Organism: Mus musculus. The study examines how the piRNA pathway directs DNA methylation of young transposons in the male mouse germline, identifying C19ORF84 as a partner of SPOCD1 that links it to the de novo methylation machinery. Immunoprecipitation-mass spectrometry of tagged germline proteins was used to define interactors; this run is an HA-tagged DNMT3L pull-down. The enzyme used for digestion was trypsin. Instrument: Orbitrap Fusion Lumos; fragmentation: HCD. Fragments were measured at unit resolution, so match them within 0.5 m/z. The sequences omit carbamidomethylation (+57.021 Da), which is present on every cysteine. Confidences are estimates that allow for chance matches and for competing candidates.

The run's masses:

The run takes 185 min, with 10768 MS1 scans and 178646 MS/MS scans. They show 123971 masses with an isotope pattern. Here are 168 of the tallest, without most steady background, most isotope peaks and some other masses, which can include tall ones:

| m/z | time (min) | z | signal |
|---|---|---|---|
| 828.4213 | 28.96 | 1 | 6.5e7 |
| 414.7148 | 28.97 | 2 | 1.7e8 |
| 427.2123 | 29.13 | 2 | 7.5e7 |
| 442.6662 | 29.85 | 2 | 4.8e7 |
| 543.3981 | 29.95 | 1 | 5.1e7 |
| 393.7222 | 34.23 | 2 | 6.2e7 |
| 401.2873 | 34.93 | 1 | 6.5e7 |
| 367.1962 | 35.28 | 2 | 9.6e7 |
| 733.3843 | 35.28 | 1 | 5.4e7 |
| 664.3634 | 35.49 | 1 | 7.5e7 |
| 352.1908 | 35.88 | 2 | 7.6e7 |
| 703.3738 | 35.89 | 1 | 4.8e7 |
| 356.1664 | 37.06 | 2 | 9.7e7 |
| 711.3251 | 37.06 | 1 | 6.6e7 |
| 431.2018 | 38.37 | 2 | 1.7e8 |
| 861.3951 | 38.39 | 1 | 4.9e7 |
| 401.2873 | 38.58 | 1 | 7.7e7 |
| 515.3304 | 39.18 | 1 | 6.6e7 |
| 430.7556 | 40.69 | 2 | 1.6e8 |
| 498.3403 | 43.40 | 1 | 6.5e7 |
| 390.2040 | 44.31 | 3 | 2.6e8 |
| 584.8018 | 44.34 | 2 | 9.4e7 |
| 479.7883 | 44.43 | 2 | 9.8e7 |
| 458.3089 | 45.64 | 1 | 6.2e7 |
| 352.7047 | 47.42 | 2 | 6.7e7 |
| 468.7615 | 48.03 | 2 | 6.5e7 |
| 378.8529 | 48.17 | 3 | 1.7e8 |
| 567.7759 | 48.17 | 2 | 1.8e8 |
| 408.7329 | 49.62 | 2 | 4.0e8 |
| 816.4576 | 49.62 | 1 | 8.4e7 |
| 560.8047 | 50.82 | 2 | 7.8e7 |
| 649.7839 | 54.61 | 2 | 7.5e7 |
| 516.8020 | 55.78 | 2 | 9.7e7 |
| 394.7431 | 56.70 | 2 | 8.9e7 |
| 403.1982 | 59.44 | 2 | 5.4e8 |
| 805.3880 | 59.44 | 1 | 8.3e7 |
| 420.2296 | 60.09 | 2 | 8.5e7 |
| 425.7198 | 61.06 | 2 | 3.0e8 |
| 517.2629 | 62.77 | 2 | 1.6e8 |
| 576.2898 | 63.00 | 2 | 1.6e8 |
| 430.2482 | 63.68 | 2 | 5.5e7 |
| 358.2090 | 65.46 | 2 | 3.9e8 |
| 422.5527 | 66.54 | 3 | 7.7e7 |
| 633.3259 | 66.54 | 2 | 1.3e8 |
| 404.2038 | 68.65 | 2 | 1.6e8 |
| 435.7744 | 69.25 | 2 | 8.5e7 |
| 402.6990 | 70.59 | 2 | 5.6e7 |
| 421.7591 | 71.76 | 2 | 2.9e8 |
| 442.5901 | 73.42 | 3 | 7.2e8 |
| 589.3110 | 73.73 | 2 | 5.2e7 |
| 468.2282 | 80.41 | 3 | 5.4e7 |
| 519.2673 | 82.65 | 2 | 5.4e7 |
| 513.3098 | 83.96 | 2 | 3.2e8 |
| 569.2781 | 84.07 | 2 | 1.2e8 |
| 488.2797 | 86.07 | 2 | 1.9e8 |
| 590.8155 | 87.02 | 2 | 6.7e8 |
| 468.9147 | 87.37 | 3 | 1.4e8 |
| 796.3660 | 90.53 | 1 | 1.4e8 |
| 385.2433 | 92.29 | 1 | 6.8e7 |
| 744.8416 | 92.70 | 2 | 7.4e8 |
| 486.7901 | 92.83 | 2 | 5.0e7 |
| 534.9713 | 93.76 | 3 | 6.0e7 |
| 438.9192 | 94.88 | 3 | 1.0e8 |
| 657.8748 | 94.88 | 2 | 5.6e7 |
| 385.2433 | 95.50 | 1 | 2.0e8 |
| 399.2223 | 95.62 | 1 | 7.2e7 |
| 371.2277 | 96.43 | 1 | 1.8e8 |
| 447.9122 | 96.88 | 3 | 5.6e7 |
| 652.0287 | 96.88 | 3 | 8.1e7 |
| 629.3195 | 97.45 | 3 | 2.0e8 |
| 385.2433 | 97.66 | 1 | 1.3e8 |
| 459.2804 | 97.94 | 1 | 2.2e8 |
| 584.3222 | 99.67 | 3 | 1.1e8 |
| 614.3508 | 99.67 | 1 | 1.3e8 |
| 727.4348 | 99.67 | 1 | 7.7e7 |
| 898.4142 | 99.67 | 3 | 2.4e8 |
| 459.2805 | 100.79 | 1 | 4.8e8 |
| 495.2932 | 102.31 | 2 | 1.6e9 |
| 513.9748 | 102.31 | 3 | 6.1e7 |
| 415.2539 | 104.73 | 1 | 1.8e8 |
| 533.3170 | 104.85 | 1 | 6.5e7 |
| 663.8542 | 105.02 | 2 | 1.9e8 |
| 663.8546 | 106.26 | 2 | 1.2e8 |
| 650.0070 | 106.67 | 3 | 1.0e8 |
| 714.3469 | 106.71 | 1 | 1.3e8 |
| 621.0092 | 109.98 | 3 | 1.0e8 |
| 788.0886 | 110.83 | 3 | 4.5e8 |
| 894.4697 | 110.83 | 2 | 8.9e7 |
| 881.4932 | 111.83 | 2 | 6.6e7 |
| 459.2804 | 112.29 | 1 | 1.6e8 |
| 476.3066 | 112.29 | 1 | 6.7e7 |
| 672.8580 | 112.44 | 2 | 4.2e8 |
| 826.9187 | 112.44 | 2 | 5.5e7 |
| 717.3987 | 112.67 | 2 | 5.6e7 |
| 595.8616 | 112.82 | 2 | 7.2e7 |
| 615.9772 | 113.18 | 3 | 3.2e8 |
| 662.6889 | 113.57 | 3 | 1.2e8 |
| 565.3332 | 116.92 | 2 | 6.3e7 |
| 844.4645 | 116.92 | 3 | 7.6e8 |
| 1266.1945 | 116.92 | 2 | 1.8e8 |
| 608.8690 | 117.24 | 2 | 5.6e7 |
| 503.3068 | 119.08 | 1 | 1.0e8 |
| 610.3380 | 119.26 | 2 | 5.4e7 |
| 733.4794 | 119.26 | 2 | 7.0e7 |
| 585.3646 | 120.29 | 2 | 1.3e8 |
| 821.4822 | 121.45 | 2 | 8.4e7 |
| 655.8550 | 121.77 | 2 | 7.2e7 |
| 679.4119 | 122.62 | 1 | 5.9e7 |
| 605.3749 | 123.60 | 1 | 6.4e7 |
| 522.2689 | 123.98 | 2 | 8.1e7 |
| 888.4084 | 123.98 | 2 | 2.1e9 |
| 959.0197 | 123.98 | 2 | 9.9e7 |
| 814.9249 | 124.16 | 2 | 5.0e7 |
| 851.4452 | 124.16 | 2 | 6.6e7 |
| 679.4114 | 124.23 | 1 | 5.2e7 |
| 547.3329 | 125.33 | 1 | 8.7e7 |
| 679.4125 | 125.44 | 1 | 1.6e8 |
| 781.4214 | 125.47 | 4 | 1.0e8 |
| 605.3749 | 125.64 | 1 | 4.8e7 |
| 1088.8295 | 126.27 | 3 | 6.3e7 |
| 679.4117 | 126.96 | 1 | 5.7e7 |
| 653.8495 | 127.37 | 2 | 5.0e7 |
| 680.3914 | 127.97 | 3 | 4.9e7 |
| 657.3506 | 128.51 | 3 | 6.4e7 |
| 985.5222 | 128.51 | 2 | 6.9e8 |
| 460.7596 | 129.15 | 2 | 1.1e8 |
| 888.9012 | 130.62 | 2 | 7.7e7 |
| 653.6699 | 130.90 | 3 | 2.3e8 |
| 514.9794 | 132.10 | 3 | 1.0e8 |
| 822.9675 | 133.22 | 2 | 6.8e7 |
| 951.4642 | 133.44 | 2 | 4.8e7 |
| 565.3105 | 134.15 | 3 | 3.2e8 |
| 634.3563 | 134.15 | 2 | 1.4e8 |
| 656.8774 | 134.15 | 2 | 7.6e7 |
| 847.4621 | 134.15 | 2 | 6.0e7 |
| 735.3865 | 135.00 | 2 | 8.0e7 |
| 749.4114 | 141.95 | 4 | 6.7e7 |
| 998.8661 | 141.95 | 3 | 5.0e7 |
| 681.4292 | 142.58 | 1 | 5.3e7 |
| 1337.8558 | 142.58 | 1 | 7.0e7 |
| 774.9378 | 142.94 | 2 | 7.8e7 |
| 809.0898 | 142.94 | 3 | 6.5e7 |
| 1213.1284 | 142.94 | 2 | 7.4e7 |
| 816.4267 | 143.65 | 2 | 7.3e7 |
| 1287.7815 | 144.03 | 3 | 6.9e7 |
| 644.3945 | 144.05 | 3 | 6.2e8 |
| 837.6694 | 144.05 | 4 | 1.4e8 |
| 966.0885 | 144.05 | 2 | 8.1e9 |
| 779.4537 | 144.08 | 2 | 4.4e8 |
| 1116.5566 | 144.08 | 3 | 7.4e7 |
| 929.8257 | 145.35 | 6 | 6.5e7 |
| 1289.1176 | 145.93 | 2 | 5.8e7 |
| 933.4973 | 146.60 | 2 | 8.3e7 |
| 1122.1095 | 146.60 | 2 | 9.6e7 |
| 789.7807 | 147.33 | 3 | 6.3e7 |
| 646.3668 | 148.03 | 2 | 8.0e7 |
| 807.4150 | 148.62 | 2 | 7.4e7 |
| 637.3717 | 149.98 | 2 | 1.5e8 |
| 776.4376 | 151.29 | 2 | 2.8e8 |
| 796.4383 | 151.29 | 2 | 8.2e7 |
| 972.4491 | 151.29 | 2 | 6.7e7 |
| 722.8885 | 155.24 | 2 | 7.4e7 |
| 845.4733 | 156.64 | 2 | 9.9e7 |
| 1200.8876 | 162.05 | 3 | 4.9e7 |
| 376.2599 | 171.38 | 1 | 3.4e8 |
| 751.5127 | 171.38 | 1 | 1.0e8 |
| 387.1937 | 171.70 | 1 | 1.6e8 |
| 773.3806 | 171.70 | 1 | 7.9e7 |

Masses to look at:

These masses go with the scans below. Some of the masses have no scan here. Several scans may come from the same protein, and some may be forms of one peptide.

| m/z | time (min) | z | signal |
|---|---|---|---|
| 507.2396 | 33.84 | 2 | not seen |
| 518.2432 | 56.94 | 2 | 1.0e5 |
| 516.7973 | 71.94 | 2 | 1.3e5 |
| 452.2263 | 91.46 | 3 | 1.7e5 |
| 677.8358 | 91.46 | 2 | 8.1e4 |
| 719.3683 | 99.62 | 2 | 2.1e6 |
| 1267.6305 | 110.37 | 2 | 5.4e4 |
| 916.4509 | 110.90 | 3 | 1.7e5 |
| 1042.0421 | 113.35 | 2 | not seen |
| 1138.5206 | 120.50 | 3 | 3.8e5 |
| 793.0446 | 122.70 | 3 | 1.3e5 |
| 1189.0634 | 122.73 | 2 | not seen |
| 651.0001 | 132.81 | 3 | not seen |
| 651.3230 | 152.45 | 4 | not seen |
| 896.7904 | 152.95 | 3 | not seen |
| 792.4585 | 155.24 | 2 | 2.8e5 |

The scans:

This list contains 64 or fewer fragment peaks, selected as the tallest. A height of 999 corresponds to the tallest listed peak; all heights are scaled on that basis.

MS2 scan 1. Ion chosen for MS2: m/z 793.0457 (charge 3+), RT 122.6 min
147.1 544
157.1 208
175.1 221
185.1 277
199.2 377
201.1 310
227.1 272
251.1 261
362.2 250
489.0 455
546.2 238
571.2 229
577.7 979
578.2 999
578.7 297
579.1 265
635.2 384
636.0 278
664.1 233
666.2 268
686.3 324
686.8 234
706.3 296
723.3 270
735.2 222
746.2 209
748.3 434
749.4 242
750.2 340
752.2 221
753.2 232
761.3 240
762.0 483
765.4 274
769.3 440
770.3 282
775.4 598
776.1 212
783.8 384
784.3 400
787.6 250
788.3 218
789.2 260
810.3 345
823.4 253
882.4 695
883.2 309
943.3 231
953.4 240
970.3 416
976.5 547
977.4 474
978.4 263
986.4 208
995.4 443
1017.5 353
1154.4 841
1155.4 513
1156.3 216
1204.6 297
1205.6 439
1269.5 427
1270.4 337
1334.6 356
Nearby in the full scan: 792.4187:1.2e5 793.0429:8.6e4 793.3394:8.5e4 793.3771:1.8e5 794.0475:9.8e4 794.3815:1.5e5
Peak identities: 157.1: y1-H2O, 175.1: y1, 251.1: b2, 362.2: y7++ or b3-NH3, 578.2: y11++, 635.2: y12++, 666.2: y6, 706.3: y7-NH3, 723.3: y7, 748.3: y14++, 769.3: b6, 770.3: b6 iso1, 775.4: b13-H2O++, 784.3: b13++, 810.3: y8, 882.4: b7, 883.2: b7 iso1, 970.3: y9, 995.4: b8, 1154.4: y11, 1155.4: y11 iso1, 1269.5: y12, 1270.4: y12 iso1
Matches:
  YSQVQYILLDPSCSGSGM[Oxidation]LSR	firm
Protein: 28S rRNA (cytosine-C(5))-methyltransferase (Nsun5, Q8K4F6)

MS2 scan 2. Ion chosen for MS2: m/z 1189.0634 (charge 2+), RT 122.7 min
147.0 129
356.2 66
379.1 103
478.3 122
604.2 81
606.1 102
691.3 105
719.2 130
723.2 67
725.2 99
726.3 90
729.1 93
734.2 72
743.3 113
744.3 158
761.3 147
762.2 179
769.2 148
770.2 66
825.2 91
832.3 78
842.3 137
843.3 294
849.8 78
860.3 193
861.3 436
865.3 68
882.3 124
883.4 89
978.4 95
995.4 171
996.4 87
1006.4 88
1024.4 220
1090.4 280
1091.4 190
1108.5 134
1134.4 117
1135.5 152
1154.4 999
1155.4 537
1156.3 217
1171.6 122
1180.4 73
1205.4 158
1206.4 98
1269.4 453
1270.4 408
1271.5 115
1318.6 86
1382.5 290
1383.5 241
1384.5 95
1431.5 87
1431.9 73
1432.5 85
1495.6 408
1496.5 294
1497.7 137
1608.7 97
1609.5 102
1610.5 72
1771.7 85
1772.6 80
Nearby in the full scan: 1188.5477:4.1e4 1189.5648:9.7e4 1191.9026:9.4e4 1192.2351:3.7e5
Same neutral mass as scan 1, at another charge and at about the same time. Recurring here: scan 1's b6, b7, b8, y7, y11 and y12.
Peak identities: 379.1: b3, 478.3: b4, 606.1: b5, 723.2: y7, 769.2: b6, 770.2: b6 iso1, 865.3: b7-NH3, 882.3: b7, 883.4: b7 iso1, 978.4: b8-NH3, 995.4: b8, 996.4: b8 iso1, 1090.4: b9-H2O, 1108.5: b9, 1154.4: y11, 1155.4: y11 iso1, 1269.4: y12, 1270.4: y12 iso1, 1382.5: y13, 1383.5: y13 iso1, 1495.6: y14, 1496.5: y14 iso1, 1608.7: y15, 1609.5: y15 iso1, 1771.7: y16, 1772.6: y16 iso1
Matches:
  YSQVQYILLDPSCSGSGM[Oxidation]LSR	good
Protein: 28S rRNA (cytosine-C(5))-methyltransferase (Nsun5, Q8K4F6)

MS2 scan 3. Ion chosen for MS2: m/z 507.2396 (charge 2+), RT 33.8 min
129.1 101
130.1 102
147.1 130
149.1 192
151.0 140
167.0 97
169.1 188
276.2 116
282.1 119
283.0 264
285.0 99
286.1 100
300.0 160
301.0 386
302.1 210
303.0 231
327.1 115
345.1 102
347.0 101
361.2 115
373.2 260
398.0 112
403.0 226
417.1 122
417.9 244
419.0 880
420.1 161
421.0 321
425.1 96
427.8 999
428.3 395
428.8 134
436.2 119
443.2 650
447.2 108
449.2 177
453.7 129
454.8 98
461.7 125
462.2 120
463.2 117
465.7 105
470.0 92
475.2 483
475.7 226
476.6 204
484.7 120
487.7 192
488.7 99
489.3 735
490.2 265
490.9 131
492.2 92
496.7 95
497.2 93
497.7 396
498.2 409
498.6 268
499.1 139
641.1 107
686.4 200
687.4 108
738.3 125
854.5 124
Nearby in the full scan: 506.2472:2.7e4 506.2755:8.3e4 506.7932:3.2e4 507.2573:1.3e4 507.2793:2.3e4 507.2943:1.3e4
Peak identities: 129.1: y1-H2O, 147.1: y1, 276.2: y2 or b2, 373.2: y3, 498.2: precursor-H2O++, 641.1: b5, 738.3: y6 or b6
Matches:
  M[Oxidation]QVEHPEK	good
Protein: Procollagen galactosyltransferase 1 (Colgalt1, Q8K297)

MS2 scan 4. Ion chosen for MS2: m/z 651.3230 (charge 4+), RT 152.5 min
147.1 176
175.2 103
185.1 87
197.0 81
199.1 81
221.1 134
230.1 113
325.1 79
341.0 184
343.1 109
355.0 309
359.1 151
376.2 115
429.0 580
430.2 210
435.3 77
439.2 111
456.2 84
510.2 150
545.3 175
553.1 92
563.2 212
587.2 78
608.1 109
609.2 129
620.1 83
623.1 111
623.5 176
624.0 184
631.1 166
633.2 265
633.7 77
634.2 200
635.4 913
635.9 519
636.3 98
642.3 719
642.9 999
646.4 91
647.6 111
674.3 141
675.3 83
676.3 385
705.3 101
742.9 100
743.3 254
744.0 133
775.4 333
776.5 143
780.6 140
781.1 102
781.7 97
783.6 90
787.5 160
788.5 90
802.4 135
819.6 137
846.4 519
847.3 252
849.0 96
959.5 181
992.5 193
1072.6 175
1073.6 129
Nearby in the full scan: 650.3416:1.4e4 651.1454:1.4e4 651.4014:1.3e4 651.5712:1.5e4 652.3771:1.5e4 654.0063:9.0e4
Peak identities: 175.2: y1, 376.2: b3, 545.3: y4, 620.1: b5, 623.5: y15+++, 646.4: y10++, 674.3: y5, 743.3: y18+++, 787.5: y6, 788.5: y6 iso1, 802.4: b13++
Matches:
  M[Oxidation]DIDEDTAEKFYEVLLELEKR	good
Protein: 3-keto-steroid reductase/17-beta-hydroxysteroid dehydrogenase 7 (Hsd17b7, O88736)

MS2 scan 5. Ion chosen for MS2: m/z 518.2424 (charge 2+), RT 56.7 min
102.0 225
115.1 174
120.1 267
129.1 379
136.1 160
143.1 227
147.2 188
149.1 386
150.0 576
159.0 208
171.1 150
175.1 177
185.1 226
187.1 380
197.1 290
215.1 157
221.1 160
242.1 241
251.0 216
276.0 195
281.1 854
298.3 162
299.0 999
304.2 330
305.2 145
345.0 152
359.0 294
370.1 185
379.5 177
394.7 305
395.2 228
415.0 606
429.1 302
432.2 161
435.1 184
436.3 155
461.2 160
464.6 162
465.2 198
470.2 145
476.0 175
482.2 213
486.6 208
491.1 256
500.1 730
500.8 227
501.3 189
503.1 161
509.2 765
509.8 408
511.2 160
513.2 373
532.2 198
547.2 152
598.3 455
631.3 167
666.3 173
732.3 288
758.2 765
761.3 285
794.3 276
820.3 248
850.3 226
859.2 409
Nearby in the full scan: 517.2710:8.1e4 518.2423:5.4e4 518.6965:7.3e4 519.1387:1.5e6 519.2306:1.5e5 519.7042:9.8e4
Peak identities: 102.0: y1-H2O, 115.1: a2, 120.1: y1, 143.1: b2, 242.1: b3, 281.1: b4-H2O, 299.0: b4, 304.2: y3, 370.1: b5, 432.2: y4, 509.2: precursor-H2O++, 666.3: y6, 732.3: b8, 794.3: y8
Matches:
  AAVGASM[Oxidation]QPST	firm
Protein: 28S rRNA (cytosine-C(5))-methyltransferase (Nsun5, Q8K4F6)

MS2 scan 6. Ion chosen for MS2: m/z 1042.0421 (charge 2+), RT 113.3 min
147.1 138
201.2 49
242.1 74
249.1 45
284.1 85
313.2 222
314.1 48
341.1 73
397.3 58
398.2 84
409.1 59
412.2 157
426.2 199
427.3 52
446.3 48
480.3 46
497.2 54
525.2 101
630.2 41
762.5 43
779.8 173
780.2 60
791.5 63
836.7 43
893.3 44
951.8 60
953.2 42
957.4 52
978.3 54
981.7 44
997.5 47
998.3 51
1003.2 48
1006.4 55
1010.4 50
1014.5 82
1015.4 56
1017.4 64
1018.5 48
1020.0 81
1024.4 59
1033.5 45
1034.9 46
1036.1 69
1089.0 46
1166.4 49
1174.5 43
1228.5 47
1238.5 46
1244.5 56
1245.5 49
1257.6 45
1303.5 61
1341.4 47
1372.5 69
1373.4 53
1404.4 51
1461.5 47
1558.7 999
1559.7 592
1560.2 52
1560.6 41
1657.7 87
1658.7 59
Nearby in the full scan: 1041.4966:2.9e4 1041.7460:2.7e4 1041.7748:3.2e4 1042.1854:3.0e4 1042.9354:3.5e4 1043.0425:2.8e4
Peak identities: 147.1: y1, 201.2: y2-NH3, 242.1: b2, 313.2: b3, 398.2: a4, 409.1: b4-NH3, 426.2: b4, 497.2: a5, 525.2: b5, 762.5: b8-H2O, 779.8: y14++, 997.5: y9-NH3, 1014.5: y9, 1015.4: y9 iso1, 1166.4: b11, 1174.5: y10, 1303.5: y11, 1461.5: y13, 1558.7: y14, 1559.7: y14 iso1, 1657.7: y15, 1658.7: y15 iso1
Matches:
  LQALVPSAECPITEENLAK	firm
Protein: Germinal-center associated nuclear protein (Mcm3ap, Q9WUU9)

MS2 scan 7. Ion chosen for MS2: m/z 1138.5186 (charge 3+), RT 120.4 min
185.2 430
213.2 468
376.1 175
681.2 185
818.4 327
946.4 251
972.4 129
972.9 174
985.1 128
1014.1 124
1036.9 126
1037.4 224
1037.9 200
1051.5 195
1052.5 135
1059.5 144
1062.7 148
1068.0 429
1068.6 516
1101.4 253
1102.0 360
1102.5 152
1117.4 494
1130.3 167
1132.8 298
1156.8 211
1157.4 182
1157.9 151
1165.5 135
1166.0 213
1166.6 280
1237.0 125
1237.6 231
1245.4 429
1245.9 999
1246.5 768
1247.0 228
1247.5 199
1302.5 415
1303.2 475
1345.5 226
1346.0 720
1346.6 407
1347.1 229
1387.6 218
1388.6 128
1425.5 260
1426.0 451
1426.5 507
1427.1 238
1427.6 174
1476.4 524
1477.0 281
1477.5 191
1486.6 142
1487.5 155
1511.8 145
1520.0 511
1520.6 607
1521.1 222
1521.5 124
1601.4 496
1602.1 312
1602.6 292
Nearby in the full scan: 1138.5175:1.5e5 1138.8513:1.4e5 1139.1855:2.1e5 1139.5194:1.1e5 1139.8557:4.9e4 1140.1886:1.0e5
Peak identities: 185.2: a2, 213.2: b2, 376.1: b3, 681.2: y6, 818.4: y7, 946.4: y8, 972.9: y17++, 1014.1: b17++, 1037.4: y18++, 1059.5: y9, 1068.0: y27+++, 1102.0: y19++, 1130.3: y10, 1132.8: precursor-H2O+++, 1166.0: y20++, 1245.9: y21++, 1302.5: y22++, 1346.0: y23++, 1387.6: y12, 1388.6: y12 iso1, 1426.0: y24++, 1476.4: y25++, 1486.6: y13, 1520.0: y26++, 1601.4: y27++
Matches:
  LVYSTCSLCQEENEDVVQEALQHNSGTFR	firm
Protein: 28S rRNA (cytosine-C(5))-methyltransferase (Nsun5, Q8K4F6)

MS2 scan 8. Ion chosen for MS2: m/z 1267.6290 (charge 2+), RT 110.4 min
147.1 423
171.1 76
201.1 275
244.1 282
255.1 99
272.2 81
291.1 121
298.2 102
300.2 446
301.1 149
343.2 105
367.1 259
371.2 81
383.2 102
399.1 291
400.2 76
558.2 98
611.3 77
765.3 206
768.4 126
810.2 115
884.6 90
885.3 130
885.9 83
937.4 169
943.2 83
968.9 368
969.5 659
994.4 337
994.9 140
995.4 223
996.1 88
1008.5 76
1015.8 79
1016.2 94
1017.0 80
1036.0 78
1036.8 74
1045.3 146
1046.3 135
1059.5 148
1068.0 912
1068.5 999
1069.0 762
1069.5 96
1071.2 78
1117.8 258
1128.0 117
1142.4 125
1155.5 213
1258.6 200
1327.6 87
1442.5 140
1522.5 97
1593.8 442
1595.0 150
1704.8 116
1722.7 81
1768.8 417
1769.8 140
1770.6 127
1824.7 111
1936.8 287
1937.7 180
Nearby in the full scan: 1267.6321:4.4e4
Peak identities: 147.1: y1, 201.1: b2, 244.1: y2, 272.2: a3, 300.2: b3, 343.2: y3, 371.2: a4, 399.1: b4, 400.2: b4 iso1, 558.2: y5, 765.3: b8, 768.4: y7, 885.3: y16++, 968.9: y18++, 994.4: y9, 1068.5: y20++, 1117.8: y21++, 1327.6: y12, 1442.5: y13, 1522.5: b15-NH3, 1768.8: y16, 1769.8: y16 iso1, 1936.8: y18, 1937.7: y18 iso1
Matches:
  AEVVPTPAPQTDAM[Oxidation]DPEPLSQVPK picked at isotope +1	firm
Protein: 28S rRNA (cytosine-C(5))-methyltransferase (Nsun5, Q8K4F6)

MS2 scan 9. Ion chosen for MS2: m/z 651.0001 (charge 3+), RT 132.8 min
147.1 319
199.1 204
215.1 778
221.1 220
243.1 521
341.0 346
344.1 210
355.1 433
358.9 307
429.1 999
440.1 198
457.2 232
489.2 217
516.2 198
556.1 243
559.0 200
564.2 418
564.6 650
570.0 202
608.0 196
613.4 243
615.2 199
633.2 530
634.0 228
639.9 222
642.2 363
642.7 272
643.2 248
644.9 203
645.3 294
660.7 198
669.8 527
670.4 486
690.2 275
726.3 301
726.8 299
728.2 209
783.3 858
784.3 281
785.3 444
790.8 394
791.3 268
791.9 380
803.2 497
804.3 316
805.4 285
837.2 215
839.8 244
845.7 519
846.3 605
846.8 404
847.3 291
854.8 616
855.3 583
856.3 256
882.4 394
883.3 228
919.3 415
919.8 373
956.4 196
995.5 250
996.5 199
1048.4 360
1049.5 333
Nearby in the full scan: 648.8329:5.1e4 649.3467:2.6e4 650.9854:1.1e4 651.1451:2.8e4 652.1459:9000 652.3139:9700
Peak identities: 642.2: b13++, 645.3: precursor-H2O+++, 670.4: b14++, 783.3: b8, 784.3: b8 iso1, 785.3: y15++, 882.4: b9, 883.3: b9 iso1, 956.4: y9, 995.5: b10, 996.5: b10 iso1
Matches:
  [Gln->pyro-Glu]-QLTGSDPTVISVTGSHVNR	speculative
  IEYGAVRDGSTMTFFKK picked at isotope +1	speculative
Protein: Histone-lysine N-methyltransferase SETD5 (Setd5, Q5XJV7), if the peptide is right

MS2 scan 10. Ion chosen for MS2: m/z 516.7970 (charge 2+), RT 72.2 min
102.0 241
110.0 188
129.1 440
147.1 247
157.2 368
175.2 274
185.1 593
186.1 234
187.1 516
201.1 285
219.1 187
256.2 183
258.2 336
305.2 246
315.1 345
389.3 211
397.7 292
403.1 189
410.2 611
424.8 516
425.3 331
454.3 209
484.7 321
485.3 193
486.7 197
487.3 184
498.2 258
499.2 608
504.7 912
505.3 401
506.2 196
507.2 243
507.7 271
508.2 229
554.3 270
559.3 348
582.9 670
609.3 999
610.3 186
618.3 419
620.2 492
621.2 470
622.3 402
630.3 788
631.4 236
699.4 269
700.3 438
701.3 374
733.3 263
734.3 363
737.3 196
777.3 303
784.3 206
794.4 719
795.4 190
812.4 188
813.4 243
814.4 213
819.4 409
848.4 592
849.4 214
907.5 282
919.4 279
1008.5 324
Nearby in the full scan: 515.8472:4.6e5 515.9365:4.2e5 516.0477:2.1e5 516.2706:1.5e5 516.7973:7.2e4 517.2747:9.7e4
Peak identities: 157.2: a2, 175.2: y1, 185.1: b2, 256.2: b3, 389.3: y7++, 403.1: b4, 424.8: y8++, 507.7: precursor-H2O++, 559.3: y5, 630.3: y6, 631.4: y6 iso1, 777.3: y7, 848.4: y8, 849.4: y8 iso1, 919.4: y9
Matches:
  LAAM[Oxidation]ATLVAR	firm
Protein: 28S rRNA (cytosine-C(5))-methyltransferase (Nsun5, Q8K4F6)

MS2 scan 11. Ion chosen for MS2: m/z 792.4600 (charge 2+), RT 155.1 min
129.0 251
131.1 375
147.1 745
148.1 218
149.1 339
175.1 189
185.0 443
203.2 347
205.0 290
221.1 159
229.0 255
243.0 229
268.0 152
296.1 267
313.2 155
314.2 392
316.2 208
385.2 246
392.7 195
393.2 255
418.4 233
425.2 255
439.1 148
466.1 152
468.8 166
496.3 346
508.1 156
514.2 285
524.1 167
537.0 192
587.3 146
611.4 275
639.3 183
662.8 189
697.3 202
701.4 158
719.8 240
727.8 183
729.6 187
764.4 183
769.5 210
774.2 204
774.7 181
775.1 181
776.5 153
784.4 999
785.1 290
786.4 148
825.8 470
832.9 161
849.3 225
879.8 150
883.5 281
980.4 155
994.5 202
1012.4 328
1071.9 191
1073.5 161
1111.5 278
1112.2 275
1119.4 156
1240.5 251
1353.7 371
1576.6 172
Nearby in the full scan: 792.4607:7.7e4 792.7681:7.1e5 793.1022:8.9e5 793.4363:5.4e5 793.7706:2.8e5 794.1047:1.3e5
Peak identities: 129.0: y1-H2O, 147.1: y1, 229.0: b2, 314.2: a3, 587.3: b6, 784.4: precursor-NH3++
Matches:
  DLLGTSGLM[Oxidation]LLLPPK	tentative
Protein: Germinal-center associated nuclear protein (Mcm3ap, Q9WUU9), if the peptide is right

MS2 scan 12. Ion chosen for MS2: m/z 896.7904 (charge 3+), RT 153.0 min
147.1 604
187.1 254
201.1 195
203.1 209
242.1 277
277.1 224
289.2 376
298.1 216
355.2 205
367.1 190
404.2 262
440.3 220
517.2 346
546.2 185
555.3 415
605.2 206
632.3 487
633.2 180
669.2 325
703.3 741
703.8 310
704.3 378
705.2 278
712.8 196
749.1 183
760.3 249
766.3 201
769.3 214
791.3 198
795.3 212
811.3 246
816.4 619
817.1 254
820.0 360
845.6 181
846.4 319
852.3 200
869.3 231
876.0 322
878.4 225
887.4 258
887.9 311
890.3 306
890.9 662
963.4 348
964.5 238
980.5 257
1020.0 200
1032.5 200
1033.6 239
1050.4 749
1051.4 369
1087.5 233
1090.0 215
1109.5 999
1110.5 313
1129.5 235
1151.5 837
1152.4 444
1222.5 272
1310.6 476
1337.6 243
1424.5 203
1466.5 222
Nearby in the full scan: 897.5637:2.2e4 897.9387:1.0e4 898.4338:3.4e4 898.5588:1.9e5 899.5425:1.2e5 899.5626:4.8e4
Peak identities: 289.2: y3, 298.1: b6++, 404.2: y4, 440.3: b4, 517.2: y5, 555.3: b11++, 632.3: y6, 633.2: y6 iso1, 669.2: b13++, 703.3: y7, 703.8: b14-H2O++, 712.8: b14++, 760.3: b15-H2O++, 769.3: b15++, 816.4: y8, 820.0: b16++, 890.3: y17++, 963.4: y9, 964.5: y9 iso1, 980.5: b10, 1020.0: b20-H2O++, 1032.5: y10-H2O, 1050.4: y10, 1051.4: y10 iso1, 1109.5: b11, 1110.5: b11 iso1, 1151.5: y11, 1152.4: y11 iso1, 1222.5: b12, 1337.6: b13, 1466.5: y14
Matches:
  GIIRPGSLDAEIDSLTSM[Oxidation]LADLDGGR	firm
Protein: Thyroid receptor-interacting protein 6 (Trip6, Q9Z1Y4)

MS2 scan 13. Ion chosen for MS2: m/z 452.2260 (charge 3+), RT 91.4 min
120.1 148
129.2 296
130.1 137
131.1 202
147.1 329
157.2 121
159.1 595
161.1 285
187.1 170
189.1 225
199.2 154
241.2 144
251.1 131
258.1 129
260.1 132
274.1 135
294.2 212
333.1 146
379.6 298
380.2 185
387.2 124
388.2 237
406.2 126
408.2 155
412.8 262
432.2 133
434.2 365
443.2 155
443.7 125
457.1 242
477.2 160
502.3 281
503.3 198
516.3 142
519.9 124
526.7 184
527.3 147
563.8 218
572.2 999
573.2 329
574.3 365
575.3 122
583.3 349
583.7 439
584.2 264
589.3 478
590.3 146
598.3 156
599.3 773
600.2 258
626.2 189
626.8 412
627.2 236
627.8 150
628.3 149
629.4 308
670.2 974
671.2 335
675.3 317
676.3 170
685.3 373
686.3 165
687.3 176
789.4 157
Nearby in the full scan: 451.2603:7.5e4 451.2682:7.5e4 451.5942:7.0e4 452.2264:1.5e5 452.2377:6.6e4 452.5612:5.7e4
Peak identities: 120.1: F immonium, 147.1: y1, 258.1: b2, 294.2: y2, 457.1: y3, 572.2: y4, 573.2: y4 iso1, 599.3: b5, 600.2: b5 iso1, 627.2: y10++, 670.2: b6, 671.2: b6 iso1, 685.3: y5, 686.3: y5 iso1
Matches:
  TRPEDAIDYFK	firm
Protein: 28S rRNA (cytosine-C(5))-methyltransferase (Nsun5, Q8K4F6)

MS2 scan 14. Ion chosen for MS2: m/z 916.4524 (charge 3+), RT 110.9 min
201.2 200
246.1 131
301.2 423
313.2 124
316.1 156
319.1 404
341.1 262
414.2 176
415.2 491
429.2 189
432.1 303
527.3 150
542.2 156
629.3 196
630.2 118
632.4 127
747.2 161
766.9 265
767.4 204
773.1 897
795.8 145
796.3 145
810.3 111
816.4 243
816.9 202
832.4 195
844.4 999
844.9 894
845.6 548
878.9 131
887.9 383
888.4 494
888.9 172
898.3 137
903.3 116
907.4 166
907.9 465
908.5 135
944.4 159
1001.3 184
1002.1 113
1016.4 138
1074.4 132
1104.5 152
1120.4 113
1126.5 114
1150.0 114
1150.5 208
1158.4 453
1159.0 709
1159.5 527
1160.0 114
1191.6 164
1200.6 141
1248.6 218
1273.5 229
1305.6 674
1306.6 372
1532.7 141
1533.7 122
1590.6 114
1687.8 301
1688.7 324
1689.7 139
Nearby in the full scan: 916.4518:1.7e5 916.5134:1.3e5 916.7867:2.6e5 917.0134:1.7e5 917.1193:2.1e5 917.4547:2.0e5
Peak identities: 319.1: b3, 414.2: b4-H2O, 415.2: y4, 432.1: b4, 747.2: b7, 773.1: y23+++, 796.3: y16++, 816.9: b16++, 832.4: a8, 844.4: y17++, 878.9: y18-H2O++, 888.4: y18++, 903.3: y9, 944.4: y19++, 1001.3: y20++, 1016.4: y10, 1074.4: y21++, 1159.0: y23++, 1590.6: y16, 1687.8: y17, 1688.7: y17 iso1
Matches:
  ASCLPAM[Oxidation]LLSPPPGSHVIDACAAPGNK	good
Protein: 28S rRNA (cytosine-C(5))-methyltransferase (Nsun5, Q8K4F6)

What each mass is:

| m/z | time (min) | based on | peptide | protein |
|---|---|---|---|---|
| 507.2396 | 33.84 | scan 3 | M[Oxidation]QVEHPEK | Colgalt1 |
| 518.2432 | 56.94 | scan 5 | AAVGASM[Oxidation]QPST | Nsun5 |
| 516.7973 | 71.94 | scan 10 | LAAM[Oxidation]ATLVAR | Nsun5 |
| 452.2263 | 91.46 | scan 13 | TRPEDAIDYFK | Nsun5 |
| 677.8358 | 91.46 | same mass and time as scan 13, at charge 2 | TRPEDAIDYFK | Nsun5 |
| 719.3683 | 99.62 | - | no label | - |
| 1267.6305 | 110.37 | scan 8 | AEVVPTPAPQTDAM[Oxidation]DPEPLSQVPK picked at isotope +1 | Nsun5 |
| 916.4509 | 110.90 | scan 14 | ASCLPAM[Oxidation]LLSPPPGSHVIDACAAPGNK | Nsun5 |
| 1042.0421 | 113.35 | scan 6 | LQALVPSAECPITEENLAK | Mcm3ap |
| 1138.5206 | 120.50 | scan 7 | LVYSTCSLCQEENEDVVQEALQHNSGTFR | Nsun5 |
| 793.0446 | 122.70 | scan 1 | YSQVQYILLDPSCSGSGM[Oxidation]LSR | Nsun5 |
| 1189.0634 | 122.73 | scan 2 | YSQVQYILLDPSCSGSGM[Oxidation]LSR | Nsun5 |
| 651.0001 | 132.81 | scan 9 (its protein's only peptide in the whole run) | [Gln->pyro-Glu]-QLTGSDPTVISVTGSHVNR (only a guess) | Setd5, if the peptide is right (rests on one peptide) |
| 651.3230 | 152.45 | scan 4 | M[Oxidation]DIDEDTAEKFYEVLLELEKR | Hsd17b7 |
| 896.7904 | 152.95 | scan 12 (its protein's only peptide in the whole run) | GIIRPGSLDAEIDSLTSM[Oxidation]LADLDGGR | Trip6 (rests on one peptide) |
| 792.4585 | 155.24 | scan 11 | DLLGTSGLM[Oxidation]LLLPPK (only a guess) | Mcm3ap, if the peptide is right |

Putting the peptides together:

- Scans 1, 2, 5, 7, 8, 10, 13 and 14: 7 peptides of 28S rRNA (cytosine-C(5))-methyltransferase (Nsun5, Q8K4F6). These scans cover residues 145-155, 214-240, 264-273, 296-316, 354-382, 425-448 and 455-465 of its 465 residues.